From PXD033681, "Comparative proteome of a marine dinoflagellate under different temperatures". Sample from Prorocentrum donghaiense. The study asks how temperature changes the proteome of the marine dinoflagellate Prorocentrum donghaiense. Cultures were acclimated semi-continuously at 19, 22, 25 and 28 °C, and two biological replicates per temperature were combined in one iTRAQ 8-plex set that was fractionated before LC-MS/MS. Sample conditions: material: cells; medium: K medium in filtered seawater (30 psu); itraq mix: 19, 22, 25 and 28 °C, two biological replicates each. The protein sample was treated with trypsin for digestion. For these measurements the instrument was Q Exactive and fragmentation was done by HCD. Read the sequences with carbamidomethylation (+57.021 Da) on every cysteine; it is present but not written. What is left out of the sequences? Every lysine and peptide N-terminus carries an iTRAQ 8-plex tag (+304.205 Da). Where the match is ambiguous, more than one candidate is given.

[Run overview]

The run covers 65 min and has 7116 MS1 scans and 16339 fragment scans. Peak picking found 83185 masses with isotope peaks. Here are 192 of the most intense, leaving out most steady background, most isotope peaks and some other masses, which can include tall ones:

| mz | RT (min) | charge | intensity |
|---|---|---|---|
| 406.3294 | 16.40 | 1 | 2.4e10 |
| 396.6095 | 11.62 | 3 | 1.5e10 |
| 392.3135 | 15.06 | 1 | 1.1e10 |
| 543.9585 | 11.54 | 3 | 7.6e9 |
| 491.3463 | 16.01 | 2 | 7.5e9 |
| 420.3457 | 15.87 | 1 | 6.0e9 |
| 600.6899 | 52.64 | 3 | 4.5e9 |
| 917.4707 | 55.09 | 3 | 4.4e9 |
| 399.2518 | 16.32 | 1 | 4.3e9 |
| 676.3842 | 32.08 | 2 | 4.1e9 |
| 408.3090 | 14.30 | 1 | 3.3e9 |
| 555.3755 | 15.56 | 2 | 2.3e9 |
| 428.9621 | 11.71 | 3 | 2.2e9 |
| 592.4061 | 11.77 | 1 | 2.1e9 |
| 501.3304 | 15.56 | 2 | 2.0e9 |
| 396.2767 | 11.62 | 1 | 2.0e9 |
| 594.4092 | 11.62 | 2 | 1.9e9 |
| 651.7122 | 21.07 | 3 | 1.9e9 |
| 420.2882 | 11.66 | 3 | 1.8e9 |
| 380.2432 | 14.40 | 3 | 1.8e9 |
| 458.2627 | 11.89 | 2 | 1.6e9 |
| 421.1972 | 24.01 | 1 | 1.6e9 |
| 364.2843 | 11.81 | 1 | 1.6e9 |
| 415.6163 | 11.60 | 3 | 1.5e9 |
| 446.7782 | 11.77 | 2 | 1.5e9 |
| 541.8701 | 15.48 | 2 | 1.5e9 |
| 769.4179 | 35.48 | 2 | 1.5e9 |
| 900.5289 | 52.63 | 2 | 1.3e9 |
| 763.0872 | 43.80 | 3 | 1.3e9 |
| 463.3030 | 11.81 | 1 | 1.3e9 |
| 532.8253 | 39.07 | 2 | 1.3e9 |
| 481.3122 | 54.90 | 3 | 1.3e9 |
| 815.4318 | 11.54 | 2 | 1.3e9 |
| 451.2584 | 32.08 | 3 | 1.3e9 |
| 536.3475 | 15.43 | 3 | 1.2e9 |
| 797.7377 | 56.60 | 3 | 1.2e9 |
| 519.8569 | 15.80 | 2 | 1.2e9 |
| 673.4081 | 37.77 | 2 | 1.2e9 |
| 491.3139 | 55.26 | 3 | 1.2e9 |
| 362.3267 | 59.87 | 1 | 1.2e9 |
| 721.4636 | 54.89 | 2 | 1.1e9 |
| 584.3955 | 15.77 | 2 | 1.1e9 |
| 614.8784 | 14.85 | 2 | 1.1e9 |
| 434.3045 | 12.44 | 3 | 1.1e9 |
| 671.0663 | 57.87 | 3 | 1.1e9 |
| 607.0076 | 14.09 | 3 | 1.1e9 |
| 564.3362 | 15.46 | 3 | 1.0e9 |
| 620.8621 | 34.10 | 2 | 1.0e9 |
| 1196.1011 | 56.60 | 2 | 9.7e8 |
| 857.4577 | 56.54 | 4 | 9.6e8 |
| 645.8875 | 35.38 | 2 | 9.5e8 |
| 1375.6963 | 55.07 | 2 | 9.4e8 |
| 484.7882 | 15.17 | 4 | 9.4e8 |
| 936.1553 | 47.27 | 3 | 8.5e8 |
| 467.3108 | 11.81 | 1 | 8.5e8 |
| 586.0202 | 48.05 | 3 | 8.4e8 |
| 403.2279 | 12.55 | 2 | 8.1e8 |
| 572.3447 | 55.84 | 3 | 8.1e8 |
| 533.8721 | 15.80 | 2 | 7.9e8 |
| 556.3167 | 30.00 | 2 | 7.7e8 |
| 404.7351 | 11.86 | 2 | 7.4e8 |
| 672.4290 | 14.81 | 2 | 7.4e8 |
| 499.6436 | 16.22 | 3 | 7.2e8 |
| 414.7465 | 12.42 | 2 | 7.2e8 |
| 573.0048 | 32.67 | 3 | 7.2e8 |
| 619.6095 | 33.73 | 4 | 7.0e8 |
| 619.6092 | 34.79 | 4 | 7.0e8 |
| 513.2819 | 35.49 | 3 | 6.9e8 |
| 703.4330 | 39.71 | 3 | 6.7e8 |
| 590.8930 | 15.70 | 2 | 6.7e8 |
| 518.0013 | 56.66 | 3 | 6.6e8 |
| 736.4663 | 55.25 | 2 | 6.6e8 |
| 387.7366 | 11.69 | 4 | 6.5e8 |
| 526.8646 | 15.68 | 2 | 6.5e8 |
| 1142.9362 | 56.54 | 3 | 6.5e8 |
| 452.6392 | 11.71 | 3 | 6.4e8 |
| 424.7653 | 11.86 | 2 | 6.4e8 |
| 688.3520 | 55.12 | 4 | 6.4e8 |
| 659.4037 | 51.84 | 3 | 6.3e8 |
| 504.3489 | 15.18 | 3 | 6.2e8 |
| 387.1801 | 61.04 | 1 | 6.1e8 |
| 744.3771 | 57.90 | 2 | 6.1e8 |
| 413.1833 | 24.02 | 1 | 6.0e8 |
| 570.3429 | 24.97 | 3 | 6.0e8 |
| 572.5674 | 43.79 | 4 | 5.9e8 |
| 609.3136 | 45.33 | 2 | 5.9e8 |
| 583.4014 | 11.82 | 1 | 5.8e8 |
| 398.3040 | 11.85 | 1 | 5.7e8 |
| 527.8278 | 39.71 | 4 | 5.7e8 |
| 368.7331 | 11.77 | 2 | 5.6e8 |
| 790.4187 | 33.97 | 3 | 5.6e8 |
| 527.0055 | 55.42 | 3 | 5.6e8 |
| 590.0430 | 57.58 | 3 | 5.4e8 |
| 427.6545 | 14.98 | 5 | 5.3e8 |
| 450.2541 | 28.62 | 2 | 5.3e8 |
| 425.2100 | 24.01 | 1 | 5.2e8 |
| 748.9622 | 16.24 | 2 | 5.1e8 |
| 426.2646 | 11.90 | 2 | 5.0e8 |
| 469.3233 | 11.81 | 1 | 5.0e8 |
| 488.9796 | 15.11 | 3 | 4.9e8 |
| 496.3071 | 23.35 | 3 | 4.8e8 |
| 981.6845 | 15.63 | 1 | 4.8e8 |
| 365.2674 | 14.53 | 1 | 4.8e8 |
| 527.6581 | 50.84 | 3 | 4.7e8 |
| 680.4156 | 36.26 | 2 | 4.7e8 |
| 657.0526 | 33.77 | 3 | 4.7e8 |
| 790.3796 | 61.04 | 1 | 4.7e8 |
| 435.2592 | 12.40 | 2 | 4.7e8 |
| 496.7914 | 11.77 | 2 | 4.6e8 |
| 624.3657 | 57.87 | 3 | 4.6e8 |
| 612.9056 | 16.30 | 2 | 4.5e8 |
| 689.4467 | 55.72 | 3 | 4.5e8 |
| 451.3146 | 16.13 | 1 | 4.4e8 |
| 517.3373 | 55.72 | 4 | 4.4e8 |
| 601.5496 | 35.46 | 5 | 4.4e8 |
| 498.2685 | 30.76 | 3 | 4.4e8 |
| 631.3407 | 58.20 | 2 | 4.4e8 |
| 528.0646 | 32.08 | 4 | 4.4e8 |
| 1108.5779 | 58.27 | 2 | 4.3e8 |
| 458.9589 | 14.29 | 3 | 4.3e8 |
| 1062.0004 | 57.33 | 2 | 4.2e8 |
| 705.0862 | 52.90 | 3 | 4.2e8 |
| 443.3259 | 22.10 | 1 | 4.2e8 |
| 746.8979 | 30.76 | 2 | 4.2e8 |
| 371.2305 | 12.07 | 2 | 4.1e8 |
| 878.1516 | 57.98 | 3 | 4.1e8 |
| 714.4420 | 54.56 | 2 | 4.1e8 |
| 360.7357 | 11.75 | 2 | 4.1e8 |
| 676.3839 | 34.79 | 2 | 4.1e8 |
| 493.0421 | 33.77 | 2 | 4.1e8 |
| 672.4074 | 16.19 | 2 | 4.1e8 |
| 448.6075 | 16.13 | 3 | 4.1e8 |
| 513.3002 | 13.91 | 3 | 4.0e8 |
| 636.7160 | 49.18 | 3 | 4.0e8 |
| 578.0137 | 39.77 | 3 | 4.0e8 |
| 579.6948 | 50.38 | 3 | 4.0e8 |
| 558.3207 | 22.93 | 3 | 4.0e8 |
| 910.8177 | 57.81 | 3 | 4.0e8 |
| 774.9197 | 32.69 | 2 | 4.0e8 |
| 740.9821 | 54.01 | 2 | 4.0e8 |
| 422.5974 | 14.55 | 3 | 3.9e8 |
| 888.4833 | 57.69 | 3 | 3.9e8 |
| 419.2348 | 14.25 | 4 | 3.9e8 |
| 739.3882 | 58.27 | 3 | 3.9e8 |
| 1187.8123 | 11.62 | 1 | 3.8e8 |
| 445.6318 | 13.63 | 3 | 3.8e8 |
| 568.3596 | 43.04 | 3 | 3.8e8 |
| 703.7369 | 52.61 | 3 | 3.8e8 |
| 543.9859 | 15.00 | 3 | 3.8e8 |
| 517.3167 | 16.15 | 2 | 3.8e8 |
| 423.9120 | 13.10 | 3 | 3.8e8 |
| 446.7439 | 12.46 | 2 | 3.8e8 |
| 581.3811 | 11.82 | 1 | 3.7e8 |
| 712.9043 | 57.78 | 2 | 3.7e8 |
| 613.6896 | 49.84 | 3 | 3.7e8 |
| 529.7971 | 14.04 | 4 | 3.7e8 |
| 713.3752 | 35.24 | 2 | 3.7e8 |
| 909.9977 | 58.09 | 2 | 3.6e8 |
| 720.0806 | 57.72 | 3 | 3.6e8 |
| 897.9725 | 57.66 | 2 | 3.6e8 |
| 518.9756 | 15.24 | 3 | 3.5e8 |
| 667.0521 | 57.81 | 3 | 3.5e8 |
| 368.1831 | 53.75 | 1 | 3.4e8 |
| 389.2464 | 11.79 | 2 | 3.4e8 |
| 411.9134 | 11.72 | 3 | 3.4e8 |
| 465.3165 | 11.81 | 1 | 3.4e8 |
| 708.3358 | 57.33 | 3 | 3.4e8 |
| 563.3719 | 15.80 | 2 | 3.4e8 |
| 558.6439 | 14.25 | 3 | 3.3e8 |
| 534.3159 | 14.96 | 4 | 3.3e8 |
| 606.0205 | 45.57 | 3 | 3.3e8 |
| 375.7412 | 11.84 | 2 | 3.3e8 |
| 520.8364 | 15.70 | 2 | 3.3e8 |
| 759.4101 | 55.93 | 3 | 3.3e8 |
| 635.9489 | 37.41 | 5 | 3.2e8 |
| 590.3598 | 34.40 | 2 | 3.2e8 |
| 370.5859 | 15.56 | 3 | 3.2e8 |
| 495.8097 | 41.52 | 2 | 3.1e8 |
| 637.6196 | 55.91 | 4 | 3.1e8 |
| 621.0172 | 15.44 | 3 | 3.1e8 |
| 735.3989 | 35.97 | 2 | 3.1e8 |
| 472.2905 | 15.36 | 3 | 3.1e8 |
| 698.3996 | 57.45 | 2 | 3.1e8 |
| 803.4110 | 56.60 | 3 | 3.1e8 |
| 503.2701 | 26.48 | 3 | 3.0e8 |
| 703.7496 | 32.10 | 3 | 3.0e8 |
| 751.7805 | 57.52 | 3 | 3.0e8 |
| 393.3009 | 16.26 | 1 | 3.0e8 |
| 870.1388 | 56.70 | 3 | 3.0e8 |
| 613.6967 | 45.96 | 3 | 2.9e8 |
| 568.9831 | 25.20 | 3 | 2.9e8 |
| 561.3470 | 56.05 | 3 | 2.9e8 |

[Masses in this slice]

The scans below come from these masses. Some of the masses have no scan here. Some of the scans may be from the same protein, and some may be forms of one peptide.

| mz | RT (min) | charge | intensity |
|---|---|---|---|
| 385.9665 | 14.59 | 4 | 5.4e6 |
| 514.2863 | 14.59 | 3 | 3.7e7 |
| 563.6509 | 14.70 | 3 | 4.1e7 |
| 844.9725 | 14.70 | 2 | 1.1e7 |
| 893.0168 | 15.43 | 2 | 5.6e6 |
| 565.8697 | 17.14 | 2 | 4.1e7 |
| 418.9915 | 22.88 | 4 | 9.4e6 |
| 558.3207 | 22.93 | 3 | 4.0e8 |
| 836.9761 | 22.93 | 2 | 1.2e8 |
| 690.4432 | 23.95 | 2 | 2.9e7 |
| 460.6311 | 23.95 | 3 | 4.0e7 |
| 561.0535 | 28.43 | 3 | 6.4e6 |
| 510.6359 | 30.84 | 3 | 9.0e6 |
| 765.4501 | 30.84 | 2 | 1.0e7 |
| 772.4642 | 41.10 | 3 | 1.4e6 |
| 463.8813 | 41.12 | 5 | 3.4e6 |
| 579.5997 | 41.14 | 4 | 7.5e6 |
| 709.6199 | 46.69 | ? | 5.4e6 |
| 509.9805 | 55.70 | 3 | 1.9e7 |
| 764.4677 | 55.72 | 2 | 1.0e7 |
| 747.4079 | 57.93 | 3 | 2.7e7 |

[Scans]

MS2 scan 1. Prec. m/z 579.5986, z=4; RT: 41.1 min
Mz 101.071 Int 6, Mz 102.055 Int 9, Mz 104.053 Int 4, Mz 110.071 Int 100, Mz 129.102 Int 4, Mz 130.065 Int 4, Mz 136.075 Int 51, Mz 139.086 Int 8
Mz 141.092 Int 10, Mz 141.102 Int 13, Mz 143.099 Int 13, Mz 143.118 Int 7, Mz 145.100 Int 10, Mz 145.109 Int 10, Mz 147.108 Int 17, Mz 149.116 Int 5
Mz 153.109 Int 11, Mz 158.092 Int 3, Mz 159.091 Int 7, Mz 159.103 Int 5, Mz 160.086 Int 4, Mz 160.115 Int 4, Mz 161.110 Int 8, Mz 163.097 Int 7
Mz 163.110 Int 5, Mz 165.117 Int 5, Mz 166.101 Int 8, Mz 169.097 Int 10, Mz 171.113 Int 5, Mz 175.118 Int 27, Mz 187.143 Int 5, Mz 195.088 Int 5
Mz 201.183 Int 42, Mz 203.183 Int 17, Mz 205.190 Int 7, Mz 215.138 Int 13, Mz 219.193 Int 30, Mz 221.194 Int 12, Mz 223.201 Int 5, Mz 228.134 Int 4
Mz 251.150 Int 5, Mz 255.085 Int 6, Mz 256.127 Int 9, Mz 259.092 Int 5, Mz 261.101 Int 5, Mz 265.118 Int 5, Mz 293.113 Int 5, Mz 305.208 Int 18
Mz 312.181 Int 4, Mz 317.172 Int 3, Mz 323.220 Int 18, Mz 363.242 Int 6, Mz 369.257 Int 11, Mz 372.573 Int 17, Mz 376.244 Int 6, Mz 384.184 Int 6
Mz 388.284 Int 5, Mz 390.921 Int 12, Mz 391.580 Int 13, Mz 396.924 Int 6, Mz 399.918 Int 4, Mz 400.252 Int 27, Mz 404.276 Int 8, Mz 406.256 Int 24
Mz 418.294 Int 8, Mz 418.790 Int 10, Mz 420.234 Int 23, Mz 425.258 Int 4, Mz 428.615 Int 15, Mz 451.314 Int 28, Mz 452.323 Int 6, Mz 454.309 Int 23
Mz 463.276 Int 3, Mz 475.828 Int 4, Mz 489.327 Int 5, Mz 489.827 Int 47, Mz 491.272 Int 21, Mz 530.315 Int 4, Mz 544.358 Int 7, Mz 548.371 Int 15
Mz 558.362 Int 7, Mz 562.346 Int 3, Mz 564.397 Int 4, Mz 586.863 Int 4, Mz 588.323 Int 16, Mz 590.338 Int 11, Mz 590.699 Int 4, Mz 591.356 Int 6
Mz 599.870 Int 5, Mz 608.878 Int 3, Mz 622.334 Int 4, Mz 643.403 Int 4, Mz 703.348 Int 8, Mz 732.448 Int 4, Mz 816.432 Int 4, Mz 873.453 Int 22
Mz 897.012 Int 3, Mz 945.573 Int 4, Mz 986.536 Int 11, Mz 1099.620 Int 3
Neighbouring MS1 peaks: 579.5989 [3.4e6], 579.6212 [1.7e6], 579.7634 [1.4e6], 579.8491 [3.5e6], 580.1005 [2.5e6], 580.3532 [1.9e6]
Likeliest peptide: KVAAHTLIGLDYLHR
Probability: 0.99
Annotated peaks:
ion	m/z
imm H	110.07
imm Y	136.08
b4++	489.83
y1	175.12
b6+++	406.26
b3++	454.31
y7	873.45
b5+++	372.57
y4	588.32
b1++	369.26
y8	986.54
b2++	418.79
y5	703.35
b5++	558.36
b6-H2O++	599.87
y2	312.18
y6	816.43
y3	425.26
y1-NH3	158.09
b6++	608.88
y9	1099.62

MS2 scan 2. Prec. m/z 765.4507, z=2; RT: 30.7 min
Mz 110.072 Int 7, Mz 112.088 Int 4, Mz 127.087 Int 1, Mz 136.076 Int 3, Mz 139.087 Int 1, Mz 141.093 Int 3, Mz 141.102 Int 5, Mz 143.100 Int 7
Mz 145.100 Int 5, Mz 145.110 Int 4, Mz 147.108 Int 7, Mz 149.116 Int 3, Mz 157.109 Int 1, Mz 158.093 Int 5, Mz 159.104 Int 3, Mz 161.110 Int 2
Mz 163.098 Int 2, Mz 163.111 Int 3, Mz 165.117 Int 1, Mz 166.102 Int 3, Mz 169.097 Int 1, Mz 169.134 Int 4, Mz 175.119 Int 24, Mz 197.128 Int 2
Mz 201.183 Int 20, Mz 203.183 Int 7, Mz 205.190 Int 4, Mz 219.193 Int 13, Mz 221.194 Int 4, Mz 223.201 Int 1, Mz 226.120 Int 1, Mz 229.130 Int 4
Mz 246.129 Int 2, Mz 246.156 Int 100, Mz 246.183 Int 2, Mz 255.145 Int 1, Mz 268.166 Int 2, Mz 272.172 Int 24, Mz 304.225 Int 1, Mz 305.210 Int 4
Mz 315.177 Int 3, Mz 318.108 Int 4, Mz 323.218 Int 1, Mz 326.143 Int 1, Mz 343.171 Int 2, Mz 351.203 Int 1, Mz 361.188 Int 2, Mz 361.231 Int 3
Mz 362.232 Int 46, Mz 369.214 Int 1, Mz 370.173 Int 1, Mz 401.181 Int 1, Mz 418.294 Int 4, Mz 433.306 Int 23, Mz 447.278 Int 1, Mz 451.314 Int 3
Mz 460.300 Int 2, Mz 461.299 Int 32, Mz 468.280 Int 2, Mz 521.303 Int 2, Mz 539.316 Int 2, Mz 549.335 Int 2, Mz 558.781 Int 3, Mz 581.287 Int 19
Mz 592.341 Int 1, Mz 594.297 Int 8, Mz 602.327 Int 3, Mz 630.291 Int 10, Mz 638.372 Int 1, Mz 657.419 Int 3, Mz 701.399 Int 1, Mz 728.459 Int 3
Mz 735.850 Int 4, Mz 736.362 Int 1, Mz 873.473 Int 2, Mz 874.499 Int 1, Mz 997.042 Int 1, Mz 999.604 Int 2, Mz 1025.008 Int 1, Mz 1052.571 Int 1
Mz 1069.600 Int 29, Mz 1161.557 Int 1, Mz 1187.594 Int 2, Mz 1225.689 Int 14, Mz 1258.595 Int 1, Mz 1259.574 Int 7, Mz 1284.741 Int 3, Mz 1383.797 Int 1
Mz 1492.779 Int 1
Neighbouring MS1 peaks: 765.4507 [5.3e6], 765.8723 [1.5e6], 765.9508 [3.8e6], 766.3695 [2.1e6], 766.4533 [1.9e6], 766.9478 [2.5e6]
Likeliest peptide: GVPVATVAIGN[Deamidated]AR
Probability: 0.99
Annotated peaks:
ion	m/z
y2	246.16
b1	362.23
b2	461.30
y11	1069.60
y1	175.12
a2	433.31
y1-NH3	158.09
whole tag	305.21
y2-NH3	229.13
int VP-CO	169.13
imm R-NH3	112.09
b5	728.46
y6	602.33
b4	657.42
b11	1284.74
y3	361.19
int VP	197.13
b8	999.60
y3-H2O	343.17
y9	873.47
int PVA	268.17
int PVATV	468.28
int PVATVA	539.32
y7++	351.20
y1-H2O	157.11
y7	701.40
y4-NH3	401.18
y11-NH3	1052.57
int PVAT	369.21

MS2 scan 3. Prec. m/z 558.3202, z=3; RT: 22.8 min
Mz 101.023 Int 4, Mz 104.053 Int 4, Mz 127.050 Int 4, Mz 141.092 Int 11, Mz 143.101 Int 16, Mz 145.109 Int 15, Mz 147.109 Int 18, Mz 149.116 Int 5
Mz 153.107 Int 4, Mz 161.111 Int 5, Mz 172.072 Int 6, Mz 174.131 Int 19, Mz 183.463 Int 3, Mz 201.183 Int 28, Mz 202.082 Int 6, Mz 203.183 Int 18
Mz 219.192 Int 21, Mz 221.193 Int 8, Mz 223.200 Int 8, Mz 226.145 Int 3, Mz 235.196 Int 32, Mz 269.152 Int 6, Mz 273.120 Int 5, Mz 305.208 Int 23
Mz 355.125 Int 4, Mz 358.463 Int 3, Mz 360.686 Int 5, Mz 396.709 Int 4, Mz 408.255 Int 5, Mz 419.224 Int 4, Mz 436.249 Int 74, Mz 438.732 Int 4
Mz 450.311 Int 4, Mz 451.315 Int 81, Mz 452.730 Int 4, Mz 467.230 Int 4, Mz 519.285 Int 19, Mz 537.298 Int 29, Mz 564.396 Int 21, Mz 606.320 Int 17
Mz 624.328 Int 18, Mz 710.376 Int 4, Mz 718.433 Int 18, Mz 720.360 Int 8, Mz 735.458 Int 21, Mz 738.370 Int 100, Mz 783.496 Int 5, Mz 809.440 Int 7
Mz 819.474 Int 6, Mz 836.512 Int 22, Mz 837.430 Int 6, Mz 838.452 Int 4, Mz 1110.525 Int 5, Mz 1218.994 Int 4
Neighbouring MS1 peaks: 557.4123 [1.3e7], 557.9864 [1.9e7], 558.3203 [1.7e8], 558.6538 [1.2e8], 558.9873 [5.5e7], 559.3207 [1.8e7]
Likeliest peptide: MTSNVTGNLK
Probability: 0.99
Annotated peaks:
ion	m/z
b4	738.37
y1	451.32
b1	436.25
b2	537.30
whole tag	305.21
y5	836.51
y4	735.46
y2	564.40
b2-H2O	519.29
b3	624.33
y4-NH3	718.43
b3-H2O	606.32
b4-H2O	720.36
a5	809.44
y5-NH3	819.47
int GN	172.07
b5	837.43
int SN	202.08
a1	408.26
a4	710.38
imm M	104.05

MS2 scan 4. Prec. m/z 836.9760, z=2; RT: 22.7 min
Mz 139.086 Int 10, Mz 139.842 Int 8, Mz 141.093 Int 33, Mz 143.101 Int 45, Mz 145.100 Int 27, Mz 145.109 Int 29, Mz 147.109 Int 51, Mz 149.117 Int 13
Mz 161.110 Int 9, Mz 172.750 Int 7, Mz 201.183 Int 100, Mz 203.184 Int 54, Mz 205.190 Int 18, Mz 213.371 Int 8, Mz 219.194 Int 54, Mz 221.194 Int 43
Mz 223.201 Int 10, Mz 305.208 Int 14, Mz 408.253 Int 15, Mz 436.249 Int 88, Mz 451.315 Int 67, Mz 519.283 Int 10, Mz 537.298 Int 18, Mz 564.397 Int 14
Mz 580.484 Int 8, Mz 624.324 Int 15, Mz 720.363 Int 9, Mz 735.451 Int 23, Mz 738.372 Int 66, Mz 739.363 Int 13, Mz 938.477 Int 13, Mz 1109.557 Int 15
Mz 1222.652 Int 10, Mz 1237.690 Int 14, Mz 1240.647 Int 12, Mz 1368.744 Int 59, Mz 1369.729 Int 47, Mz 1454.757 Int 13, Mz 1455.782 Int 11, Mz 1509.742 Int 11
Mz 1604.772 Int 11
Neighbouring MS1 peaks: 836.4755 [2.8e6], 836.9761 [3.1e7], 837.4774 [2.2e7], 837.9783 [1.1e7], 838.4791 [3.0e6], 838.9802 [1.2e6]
The same neutral mass as scan 3, in a different charge state and at about the same time. Recurring here: that scan's b1, b2, b3, b4, y1, y2 and y4.
Likeliest peptide: MTSNVTGNLK
Probability: 0.99
Annotated peaks:
ion	m/z
b1	436.25
y1	451.32
b4	738.37
y4	735.45
b2	537.30
b3	624.32
b8	1109.56
a1	408.25
y2	564.40
whole tag	305.21
y9	1237.69
b6	938.48
b9	1222.65
b2-H2O	519.28
b4-H2O	720.36

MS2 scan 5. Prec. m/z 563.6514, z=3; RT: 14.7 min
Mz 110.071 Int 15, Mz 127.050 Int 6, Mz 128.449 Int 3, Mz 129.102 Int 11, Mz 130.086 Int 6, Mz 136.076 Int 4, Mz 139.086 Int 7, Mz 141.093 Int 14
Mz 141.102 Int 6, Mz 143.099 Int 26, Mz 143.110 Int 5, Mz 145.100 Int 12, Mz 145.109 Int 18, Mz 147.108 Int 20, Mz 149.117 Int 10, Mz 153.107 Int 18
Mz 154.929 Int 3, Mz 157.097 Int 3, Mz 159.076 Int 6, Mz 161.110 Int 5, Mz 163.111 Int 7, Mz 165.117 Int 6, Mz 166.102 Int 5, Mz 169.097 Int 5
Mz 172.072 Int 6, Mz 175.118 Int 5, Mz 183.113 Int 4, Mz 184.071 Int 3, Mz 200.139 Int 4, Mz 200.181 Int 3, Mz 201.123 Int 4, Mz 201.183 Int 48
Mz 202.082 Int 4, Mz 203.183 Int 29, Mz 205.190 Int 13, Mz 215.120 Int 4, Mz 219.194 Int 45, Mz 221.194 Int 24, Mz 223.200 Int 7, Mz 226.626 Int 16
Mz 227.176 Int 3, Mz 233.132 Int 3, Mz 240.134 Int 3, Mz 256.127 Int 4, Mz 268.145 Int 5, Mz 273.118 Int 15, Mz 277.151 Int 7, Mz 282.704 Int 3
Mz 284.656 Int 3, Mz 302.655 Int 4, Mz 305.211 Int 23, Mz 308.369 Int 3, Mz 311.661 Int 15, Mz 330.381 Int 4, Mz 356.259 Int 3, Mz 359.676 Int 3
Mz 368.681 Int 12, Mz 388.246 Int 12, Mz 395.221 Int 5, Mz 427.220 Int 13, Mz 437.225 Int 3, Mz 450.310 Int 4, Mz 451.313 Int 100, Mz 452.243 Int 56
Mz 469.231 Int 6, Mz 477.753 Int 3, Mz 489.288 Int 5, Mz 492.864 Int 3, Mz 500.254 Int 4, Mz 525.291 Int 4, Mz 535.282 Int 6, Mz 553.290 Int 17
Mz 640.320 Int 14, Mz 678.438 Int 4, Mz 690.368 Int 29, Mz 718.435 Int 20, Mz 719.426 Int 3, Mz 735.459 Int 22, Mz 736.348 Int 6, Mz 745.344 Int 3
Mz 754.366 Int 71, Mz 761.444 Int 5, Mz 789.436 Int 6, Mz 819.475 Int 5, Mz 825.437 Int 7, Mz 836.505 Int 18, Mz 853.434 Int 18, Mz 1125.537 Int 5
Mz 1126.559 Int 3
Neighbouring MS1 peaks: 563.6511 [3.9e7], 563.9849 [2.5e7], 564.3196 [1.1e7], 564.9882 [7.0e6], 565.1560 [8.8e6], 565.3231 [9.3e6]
Compared with scan 3, the neutral mass is about 15.99 Da heavier. Shared peaks include that scan's y1, y4 and y5. Moved by the same mass: that scan's b1 to 452.24, b2 to 553.29, b3 to 640.32, b4 to 754.37, b5 to 853.43.
Likeliest peptide: M[Oxidation]TSNVTGNLK
Probability: 0.99
Annotated peaks:
ion	m/z
y1	451.31
b4	754.37
b1	452.24
b4-CH4SO	690.37
whole tag	305.21
y4	735.46
y4-NH3	718.44
y5	836.51
b5	853.43
b2	553.29
int TGN	273.12
b3	640.32
a5	825.44
b2-H2O	535.28
b4-H2O	736.35
b5-CH4SO	789.44
y5-NH3	819.48
b8	1125.54
b2-CH4SO	489.29
a2	525.29
y3	678.44
y2++	282.70

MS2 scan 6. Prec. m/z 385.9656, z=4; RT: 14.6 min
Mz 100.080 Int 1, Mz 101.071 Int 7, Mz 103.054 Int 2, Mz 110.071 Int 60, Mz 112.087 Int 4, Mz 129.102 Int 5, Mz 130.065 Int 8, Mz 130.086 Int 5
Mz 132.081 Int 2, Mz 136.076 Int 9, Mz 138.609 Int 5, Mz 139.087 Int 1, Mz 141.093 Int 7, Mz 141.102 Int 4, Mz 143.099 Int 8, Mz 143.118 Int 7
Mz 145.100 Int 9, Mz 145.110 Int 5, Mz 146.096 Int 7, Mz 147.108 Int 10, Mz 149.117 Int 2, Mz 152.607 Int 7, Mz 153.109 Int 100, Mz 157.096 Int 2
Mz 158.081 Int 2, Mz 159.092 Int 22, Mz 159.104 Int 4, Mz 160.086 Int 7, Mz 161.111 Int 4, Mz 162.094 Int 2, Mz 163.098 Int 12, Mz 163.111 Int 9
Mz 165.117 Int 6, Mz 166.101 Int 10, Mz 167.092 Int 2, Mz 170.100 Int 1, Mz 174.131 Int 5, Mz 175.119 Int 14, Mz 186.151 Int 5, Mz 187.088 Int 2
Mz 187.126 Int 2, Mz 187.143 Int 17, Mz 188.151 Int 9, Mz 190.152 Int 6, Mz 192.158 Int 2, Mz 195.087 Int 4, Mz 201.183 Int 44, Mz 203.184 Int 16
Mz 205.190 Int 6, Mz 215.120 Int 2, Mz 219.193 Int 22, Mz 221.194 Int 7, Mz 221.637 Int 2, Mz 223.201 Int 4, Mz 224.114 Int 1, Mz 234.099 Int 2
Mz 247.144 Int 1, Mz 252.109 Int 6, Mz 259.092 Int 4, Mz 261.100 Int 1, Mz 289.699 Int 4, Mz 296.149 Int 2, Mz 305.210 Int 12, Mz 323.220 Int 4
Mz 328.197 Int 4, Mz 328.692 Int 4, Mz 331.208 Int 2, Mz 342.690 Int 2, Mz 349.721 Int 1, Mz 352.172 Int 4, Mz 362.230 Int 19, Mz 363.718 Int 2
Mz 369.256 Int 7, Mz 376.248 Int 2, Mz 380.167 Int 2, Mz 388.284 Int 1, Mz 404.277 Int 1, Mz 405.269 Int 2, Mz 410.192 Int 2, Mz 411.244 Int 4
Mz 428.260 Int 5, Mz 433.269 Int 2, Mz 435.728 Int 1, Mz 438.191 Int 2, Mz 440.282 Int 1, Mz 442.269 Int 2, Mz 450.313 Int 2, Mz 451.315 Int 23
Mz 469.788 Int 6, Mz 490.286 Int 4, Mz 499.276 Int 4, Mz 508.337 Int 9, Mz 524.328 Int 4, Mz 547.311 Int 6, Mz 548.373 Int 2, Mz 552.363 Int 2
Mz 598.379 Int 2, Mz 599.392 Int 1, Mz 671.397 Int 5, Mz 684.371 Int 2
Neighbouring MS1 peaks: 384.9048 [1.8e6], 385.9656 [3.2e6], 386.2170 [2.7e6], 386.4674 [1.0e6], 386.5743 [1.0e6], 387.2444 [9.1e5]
Likeliest peptide: GAGGHWYGK
Probability: 0.95
Annotated peaks:
ion	m/z
imm H	110.07
y1	451.32
imm W	159.09
b1	362.23
whole tag	305.21
y2	508.34
imm Y	136.08
int GGH	252.11
b4	547.31
y3	671.40
b3	490.29
b2	433.27
b5++	342.69
a2	405.27
b5	684.37
b6++	435.73

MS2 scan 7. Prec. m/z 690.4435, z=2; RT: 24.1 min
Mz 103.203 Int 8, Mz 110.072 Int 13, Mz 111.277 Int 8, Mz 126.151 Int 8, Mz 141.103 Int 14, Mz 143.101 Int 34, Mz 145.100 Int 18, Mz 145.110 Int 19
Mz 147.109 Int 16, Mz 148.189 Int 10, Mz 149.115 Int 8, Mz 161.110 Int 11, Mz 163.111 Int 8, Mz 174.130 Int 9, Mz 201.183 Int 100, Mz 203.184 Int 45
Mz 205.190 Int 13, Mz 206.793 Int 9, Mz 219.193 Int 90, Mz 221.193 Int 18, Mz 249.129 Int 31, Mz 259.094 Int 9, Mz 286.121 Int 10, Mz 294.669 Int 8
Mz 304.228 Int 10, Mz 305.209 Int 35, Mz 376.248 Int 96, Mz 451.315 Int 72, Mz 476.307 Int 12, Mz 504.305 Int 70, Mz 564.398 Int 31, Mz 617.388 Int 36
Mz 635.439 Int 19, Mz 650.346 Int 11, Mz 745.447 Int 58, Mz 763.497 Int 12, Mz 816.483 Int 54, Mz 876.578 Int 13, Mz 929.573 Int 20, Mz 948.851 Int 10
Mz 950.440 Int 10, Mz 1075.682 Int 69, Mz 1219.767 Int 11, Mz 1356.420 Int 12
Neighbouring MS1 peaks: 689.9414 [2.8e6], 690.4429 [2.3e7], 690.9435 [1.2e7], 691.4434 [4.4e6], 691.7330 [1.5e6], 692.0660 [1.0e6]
Likeliest peptide: AQLQALK
Probability: 0.99
Annotated peaks:
ion	m/z
b1	376.25
y1	451.32
b2	504.31
b4	745.45
b5	816.48
b3	617.39
whole tag	305.21
y2	564.40
b6	929.57
y3	635.44
y5	876.58
a2	476.31
y4	763.50

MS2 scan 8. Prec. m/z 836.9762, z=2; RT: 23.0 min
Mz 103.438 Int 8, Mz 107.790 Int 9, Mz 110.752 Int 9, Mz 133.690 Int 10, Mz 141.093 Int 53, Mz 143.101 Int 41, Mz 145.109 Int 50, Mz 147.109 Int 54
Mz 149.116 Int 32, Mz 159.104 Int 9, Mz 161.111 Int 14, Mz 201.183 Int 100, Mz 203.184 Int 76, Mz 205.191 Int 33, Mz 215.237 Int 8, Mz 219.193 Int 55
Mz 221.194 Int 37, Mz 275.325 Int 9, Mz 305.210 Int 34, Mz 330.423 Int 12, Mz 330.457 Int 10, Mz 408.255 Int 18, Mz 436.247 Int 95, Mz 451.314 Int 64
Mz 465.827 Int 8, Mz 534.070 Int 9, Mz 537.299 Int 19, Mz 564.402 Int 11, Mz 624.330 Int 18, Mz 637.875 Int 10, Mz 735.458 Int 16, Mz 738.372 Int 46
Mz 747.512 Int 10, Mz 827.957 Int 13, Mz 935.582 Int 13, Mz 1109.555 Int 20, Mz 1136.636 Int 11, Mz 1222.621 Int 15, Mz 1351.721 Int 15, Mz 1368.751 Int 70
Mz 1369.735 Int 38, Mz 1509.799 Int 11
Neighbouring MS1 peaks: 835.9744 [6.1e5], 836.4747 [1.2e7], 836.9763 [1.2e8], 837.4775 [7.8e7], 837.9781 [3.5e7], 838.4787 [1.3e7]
The same precursor as scan 4 and at about the same time. Shared peaks include scan 4's b1, b2, b3, b4, b8, y1, y2 and y4.
Likeliest peptide: MTSNVTGNLK
Probability: 0.99
Annotated peaks:
ion	m/z
b1	436.25
y1	451.31
b4	738.37
whole tag	305.21
b8	1109.56
b2	537.30
b3	624.33
a1	408.26
y4	735.46
b9	1222.62
y6	935.58
y8	1136.64
y2	564.40

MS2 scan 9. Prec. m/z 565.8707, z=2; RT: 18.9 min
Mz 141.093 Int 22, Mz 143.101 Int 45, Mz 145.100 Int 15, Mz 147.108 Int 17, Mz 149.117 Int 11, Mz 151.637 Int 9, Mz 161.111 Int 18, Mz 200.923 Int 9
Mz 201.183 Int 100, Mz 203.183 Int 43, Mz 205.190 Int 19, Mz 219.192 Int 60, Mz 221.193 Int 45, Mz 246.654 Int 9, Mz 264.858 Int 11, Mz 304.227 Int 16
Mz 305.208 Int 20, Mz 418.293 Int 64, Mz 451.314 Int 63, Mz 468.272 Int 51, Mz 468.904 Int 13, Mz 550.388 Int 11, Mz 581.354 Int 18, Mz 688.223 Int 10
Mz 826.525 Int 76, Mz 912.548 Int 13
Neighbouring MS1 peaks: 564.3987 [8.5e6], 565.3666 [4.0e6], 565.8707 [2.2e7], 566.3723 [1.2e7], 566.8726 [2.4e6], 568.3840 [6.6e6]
Likeliest peptide: no confident match

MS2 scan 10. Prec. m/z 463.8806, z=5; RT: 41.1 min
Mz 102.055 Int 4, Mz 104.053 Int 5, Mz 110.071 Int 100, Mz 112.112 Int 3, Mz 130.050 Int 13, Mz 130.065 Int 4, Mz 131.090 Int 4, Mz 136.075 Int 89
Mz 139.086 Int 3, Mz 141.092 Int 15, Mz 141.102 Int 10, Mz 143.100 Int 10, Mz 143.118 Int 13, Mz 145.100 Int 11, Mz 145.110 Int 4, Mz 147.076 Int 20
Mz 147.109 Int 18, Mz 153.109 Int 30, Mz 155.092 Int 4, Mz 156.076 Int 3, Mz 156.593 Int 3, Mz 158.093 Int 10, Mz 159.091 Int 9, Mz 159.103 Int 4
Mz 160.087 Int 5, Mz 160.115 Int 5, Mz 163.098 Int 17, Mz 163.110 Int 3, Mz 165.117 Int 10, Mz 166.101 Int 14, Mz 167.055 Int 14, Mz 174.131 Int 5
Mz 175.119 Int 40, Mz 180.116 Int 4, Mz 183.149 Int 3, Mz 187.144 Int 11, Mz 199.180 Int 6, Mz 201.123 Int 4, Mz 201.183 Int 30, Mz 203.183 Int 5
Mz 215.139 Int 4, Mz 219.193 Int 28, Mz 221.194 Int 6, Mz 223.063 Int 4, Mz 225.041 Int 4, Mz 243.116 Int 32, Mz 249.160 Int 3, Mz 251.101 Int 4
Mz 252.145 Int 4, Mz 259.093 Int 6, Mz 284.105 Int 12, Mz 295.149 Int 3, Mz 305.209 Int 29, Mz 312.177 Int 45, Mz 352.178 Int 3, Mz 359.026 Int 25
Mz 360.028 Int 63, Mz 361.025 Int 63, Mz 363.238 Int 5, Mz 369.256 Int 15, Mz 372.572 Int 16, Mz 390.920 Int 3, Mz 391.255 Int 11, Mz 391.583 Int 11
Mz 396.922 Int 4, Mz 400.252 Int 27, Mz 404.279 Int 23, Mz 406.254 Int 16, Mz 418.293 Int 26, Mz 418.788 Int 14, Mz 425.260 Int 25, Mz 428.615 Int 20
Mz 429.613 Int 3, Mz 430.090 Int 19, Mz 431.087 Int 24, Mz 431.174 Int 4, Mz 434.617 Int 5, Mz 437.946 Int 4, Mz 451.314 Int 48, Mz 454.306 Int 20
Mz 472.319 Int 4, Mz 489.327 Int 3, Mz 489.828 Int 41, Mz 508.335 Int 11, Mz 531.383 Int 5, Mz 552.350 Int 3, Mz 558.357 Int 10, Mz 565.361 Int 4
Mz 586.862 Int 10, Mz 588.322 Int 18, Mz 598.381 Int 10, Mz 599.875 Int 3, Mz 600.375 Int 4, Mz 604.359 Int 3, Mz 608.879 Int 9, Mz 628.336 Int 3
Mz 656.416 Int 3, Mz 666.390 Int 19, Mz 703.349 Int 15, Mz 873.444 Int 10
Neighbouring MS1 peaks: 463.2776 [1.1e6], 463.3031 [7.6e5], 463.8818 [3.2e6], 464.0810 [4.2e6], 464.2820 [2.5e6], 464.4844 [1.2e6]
The same neutral mass as scan 1, in a different charge state and at about the same time. Shared peaks include that scan's b6++, b6+++, y1, y2, y3, y4, y5 and y7.
Likeliest peptide: KVAAHTLIGLDYLHR
Probability: 0.98
Annotated peaks:
ion	m/z
imm H	110.07
imm Y	136.08
y2	312.18
b4++	489.83
y1	175.12
whole tag	305.21
y3	425.26
b3++	454.31
y4	588.32
b6+++	406.25
b5+++	372.57
b1++	369.26
y5	703.35
b2++	418.79
y7	873.44
y1-NH3	158.09
b5++	558.36
b6++	608.88
b6-NH3++	600.38
y2++	156.59
y2-NH3	295.15
b6-H2O++	599.88
y5++	352.18
b7-H2O++	656.42

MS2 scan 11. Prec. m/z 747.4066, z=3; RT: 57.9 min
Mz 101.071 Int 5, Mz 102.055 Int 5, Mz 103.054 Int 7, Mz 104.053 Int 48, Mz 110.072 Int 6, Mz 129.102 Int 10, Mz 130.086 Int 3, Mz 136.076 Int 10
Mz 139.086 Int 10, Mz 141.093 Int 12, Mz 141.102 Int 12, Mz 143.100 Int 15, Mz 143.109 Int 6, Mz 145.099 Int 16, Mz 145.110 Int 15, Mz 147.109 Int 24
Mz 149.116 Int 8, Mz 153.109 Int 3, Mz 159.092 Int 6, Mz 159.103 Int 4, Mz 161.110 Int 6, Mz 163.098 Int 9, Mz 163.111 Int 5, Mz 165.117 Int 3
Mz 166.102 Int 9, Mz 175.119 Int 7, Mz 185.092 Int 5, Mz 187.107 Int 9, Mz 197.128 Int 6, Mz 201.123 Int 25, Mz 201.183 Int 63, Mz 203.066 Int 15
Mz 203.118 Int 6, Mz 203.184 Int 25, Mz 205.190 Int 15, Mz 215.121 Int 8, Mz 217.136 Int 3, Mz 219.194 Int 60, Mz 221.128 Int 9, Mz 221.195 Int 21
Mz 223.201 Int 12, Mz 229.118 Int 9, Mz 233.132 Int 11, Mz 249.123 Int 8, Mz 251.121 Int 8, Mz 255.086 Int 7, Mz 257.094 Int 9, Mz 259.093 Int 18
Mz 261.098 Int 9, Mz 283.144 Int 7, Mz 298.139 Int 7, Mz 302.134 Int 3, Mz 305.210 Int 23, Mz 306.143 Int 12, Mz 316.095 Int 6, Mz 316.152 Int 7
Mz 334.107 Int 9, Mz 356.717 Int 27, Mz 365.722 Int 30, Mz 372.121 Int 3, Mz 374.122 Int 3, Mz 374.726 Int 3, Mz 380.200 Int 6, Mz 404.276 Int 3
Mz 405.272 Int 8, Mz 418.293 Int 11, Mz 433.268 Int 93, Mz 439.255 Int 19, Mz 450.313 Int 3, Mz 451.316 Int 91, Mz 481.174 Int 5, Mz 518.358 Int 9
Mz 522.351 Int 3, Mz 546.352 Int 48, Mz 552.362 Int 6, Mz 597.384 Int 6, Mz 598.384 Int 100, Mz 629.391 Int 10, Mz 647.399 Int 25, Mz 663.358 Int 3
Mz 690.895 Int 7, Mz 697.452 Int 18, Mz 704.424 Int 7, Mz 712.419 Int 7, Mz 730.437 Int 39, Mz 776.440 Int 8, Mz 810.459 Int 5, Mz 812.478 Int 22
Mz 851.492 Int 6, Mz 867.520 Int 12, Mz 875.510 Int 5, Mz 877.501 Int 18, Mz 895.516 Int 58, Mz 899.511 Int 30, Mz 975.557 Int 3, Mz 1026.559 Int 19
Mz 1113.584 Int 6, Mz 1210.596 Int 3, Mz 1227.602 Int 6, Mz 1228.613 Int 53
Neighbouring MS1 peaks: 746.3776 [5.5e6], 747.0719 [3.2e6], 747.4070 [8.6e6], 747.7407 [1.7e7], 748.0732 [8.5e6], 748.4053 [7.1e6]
Likeliest peptide: QITTFMSDISDVFK
Probability: 0.99
Annotated peaks:
ion	m/z
y2	598.38
b1	433.27
y1	451.32
b5	895.52
b8	1228.61
b2	546.35
imm M	104.05
b4-H2O	730.44
y5	899.51
int IS	201.12
b3	647.40
whole tag	305.21
y4	812.48
b6	1026.56
b5-H2O	877.50
y3	697.45
int SD	203.07
a5	867.52
b3-H2O	629.39
int TF-CO	221.13
a2	518.36
int MSD	334.11
int DI	229.12
a1	405.27
int TF	249.12
int SDI	316.15
int SDI-H2O	298.14
int MSD-H2O	316.10
b7	1113.58
int FMSD	481.17
imm Q	101.07
b8-H2O	1210.60
int SDV	302.13

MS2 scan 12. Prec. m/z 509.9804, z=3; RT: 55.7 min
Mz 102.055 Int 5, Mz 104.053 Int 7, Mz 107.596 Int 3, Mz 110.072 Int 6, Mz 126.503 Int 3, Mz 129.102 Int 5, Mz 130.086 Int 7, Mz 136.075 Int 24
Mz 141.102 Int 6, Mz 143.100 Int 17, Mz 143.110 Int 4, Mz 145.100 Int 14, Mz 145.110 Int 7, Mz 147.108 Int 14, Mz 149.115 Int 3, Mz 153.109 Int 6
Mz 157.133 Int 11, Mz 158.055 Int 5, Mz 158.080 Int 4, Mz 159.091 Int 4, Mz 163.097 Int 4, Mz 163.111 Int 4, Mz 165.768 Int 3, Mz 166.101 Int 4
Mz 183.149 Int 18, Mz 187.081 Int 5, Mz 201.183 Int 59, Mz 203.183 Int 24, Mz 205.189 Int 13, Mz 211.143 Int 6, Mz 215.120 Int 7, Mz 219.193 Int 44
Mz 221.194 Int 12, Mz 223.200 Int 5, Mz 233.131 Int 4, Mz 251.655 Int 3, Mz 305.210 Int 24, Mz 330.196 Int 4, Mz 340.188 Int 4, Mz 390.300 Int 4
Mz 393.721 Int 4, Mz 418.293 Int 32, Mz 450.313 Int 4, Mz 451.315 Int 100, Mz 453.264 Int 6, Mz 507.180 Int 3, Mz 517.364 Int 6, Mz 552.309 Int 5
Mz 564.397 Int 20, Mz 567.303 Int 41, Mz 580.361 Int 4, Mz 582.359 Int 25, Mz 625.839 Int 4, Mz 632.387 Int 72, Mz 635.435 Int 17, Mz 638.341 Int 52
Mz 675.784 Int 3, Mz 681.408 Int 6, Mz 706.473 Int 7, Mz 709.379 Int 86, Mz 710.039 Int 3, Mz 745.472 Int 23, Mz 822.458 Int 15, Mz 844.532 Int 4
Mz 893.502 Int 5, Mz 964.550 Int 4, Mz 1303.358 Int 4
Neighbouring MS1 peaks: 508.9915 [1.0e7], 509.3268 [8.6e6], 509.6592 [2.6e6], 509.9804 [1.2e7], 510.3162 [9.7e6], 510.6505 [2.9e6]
Likeliest peptide: FDAAIAALK
Probability: 0.99
Annotated peaks:
ion	m/z
y1	451.32
b4	709.38
b3	638.34
b2	567.30
whole tag	305.21
y2	564.40
y3	635.44
b5	822.46
y4	706.47
b6	893.50

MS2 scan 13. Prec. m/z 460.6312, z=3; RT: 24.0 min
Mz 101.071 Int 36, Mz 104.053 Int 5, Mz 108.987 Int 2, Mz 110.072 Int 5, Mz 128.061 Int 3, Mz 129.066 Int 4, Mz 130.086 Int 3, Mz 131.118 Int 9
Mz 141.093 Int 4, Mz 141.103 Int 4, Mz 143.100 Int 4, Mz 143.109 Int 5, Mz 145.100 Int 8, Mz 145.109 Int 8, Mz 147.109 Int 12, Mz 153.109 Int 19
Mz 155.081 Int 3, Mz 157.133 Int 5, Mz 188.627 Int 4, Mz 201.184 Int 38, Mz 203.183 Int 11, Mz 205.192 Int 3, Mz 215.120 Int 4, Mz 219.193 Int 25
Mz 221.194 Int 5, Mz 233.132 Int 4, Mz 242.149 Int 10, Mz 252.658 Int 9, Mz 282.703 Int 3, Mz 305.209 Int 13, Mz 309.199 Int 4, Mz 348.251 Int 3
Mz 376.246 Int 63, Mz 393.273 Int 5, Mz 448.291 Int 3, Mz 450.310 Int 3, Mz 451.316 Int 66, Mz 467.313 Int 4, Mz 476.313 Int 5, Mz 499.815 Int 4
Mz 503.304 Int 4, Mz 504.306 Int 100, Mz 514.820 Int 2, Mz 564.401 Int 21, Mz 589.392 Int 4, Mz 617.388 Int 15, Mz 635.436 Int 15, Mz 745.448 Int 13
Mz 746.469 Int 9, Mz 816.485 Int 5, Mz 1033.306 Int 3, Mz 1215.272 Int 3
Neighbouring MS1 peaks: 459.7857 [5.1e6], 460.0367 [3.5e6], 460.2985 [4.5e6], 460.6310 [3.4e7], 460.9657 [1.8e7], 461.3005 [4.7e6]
Same neutral mass as scan 7, in a different charge state and at about the same time. The peaks in common include scan 7's b1, b2, b3, b4, b5, y1, y2 and y3.
Likeliest peptide: AQLQALK
Probability: 0.99
Annotated peaks:
ion	m/z
b2	504.31
y1	451.32
b1	376.25
imm Q	101.07
y2	564.40
y3	635.44
b3	617.39
whole tag	305.21
b4	745.45
int QL	242.15
y4-NH3	746.47
b5	816.49
a2	476.31
a3	589.39
y2++	282.70
a1	348.25

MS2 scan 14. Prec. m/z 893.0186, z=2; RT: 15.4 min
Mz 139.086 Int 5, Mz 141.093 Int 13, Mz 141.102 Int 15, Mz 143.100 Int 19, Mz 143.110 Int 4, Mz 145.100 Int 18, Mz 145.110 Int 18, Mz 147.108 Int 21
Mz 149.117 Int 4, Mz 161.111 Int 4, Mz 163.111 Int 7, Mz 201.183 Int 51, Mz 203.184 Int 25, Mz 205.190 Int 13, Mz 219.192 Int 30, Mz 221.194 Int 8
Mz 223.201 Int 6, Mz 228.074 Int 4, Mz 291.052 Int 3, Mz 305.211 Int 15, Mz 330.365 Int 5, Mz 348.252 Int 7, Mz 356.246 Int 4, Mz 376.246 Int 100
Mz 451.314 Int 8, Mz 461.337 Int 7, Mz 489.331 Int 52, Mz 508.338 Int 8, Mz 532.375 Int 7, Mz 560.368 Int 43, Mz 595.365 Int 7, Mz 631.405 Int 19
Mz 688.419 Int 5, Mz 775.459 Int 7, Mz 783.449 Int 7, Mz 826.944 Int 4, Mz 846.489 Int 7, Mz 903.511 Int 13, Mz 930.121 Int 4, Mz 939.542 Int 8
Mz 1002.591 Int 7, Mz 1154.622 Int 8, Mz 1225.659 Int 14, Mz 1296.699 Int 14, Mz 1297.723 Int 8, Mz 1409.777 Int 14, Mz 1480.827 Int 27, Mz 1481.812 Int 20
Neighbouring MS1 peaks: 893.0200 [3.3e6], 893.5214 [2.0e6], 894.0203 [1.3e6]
Likeliest peptide: ALAAGASGVSTSGK
Probability: 0.98
Annotated peaks:
ion	m/z
b1	376.25
b2	489.33
b3	560.37
b4	631.41
whole tag	305.21
y11	1225.66
y13	1409.78
y12	1296.70
b8	903.51
y1	451.31
y10	1154.62
y2	508.34
y7	939.54
b7	846.49
y3	595.37
y5	783.45
a2	461.34
a1	348.25
a3	532.38
b9	1002.59
b5	688.42

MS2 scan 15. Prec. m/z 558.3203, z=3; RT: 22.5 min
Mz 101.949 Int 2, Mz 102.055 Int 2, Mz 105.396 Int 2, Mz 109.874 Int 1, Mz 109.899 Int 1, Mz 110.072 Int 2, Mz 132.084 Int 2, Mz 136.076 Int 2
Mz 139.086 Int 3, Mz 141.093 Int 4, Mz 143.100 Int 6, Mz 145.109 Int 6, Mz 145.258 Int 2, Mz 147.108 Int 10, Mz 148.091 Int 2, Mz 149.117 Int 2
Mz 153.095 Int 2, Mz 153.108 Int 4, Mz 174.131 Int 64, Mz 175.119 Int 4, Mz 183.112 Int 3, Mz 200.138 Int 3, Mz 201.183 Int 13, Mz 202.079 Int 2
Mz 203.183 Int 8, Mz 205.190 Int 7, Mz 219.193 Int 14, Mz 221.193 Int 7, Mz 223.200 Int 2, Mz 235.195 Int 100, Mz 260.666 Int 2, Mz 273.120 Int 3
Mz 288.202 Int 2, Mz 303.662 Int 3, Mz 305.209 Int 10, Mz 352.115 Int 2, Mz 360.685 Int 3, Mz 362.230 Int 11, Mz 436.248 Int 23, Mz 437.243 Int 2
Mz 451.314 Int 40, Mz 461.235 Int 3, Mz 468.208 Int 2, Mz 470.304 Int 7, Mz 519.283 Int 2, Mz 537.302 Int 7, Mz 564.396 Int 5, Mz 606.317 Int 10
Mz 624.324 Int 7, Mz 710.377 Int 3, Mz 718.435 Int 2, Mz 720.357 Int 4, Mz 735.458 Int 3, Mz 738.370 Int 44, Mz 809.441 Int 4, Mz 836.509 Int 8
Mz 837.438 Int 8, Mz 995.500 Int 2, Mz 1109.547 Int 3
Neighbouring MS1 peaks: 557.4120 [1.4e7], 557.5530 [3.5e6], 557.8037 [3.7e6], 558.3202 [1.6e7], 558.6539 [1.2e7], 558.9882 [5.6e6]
The same precursor as scan 3 and at about the same time. Shared peaks include that scan's b2, b3, b4, b5, y1, y2, y4 and y5.
Likeliest peptide: MTSNVTGNLK
Probability: 0.99
Annotated peaks:
ion	m/z
b4	738.37
y1	451.31
b1	436.25
b3-H2O	606.32
whole tag	305.21
y5	836.51
b5	837.44
b3	624.32
b2	537.30
y2	564.40
b4-H2O	720.36
a5	809.44
y4	735.46
a4	710.38
b8	1109.55
b2-H2O	519.28
y4-NH3	718.44
b7	995.50

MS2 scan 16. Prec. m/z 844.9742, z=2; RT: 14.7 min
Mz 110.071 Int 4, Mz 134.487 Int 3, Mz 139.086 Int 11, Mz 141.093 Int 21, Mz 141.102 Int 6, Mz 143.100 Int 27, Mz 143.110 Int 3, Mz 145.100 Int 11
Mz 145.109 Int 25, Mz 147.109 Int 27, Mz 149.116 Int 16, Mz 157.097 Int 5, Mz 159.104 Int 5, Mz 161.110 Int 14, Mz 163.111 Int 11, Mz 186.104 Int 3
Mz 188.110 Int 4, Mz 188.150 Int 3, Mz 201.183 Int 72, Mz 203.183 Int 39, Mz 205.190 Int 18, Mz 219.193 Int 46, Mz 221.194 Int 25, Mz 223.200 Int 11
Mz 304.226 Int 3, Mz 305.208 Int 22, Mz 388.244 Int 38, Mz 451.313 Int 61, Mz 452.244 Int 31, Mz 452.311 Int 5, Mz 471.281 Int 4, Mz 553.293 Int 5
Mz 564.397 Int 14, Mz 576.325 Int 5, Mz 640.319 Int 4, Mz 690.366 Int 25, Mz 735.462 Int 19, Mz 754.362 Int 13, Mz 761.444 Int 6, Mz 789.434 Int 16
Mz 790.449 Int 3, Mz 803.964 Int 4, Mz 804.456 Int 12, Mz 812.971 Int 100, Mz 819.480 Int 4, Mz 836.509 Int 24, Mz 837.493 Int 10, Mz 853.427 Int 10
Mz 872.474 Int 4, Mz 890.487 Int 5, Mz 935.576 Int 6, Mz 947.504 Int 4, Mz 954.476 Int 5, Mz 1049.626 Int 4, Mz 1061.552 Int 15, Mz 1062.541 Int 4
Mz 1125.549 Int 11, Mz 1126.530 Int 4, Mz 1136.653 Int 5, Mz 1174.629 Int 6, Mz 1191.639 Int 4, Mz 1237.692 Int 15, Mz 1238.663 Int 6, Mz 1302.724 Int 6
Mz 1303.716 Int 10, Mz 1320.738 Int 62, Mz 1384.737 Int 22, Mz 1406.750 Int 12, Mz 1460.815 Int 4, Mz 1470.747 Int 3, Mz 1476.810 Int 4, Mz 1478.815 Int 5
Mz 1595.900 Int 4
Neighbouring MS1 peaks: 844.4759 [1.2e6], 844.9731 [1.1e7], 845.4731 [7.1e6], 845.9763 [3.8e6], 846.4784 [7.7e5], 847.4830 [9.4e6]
Same neutral mass as scan 5, in a different charge state and at about the same time. Shared peaks include scan 5's b2, b3, b4, b5, b8, y1, y4 and y5.
Likeliest peptide: M[Oxidation]TSNVTGNLK
Probability: 0.99
Annotated peaks:
ion	m/z
precursor-CH4SO++	812.97
y1	451.31
b1	452.24
b4-CH4SO	690.37
y5	836.51
whole tag	305.21
y4	735.46
b5-CH4SO	789.43
y9	1237.69
y2	564.40
b4	754.36
b8	1125.55
b5	853.43
b9-CH4SO	1174.63
y6	935.58
y8	1136.65
b3-CH4SO	576.33
b2	553.29
b6	954.48
y7	1049.63
b7-CH4SO	947.50
b3	640.32
y5-NH3	819.48

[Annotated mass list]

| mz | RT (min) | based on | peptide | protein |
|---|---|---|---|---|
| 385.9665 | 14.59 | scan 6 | GAGGHWYGK | phosphoribosylaminoimidazole carboxylase (A0ABN9VRD1) |
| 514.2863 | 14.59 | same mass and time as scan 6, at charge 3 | GAGGHWYGK | phosphoribosylaminoimidazole carboxylase (A0ABN9VRD1) |
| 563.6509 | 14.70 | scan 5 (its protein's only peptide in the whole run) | M[Oxidation]TSNVTGNLK | Derlin (A0ABN9SK54) (rests on one peptide) |
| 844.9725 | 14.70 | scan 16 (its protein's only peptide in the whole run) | M[Oxidation]TSNVTGNLK | Derlin (A0ABN9SK54) (rests on one peptide) |
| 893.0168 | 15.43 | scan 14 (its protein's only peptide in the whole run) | ALAAGASGVSTSGK | Granule-bound starch synthase 1, chloroplastic/amyloplastic (A0ABN9XWZ1) (rests on one peptide) |
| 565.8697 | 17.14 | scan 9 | no label | - |
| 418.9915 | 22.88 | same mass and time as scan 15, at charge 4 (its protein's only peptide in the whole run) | MTSNVTGNLK | Derlin (A0ABN9SK54) (rests on one peptide) |
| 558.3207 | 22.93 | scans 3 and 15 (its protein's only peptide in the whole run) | MTSNVTGNLK | Derlin (A0ABN9SK54) (rests on one peptide) |
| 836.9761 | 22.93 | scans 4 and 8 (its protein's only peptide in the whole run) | MTSNVTGNLK | Derlin (A0ABN9SK54) (rests on one peptide) |
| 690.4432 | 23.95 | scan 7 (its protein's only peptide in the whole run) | AQLQALK | Uncharacterized protein (A0ABN9PQQ2) (rests on one peptide) |
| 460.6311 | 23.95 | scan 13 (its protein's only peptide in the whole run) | AQLQALK | Uncharacterized protein (A0ABN9PQQ2) (rests on one peptide) |
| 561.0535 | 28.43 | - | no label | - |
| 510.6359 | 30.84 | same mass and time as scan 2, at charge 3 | GVPVATVAIGN[Deamidated]AR | phosphoribosylaminoimidazole carboxylase (A0ABN9VRD1) |
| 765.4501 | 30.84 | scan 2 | GVPVATVAIGN[Deamidated]AR | phosphoribosylaminoimidazole carboxylase (A0ABN9VRD1) |
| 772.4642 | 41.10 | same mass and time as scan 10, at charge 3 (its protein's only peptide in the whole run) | KVAAHTLIGLDYLHR | non-specific serine/threonine protein kinase (A0ABN9PP52) (rests on one peptide) |
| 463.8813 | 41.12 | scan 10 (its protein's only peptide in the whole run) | KVAAHTLIGLDYLHR | non-specific serine/threonine protein kinase (A0ABN9PP52) (rests on one peptide) |
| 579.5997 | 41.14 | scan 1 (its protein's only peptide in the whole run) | KVAAHTLIGLDYLHR | non-specific serine/threonine protein kinase (A0ABN9PP52) (rests on one peptide) |
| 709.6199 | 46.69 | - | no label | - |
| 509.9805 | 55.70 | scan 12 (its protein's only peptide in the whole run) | FDAAIAALK | Rhodanese domain-containing protein (A0ABN9SS55) (rests on one peptide) |
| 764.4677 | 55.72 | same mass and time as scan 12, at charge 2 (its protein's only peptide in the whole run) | FDAAIAALK | Rhodanese domain-containing protein (A0ABN9SS55) (rests on one peptide) |
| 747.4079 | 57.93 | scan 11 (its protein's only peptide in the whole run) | QITTFMSDISDVFK | Clathrin/coatomer adaptor adaptin-like N-terminal domain-containing protein (A0ABN9X5H5) (rests on one peptide) |

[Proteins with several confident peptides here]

- Scans 2 and 6: 2 peptides of phosphoribosylaminoimidazole carboxylase (PCOR1329_LOCUS60550, A0ABN9VRD1, Prorocentrum cordatum). These scans cover residues 1685-1693 and 1840-1852 of its 1913 residues.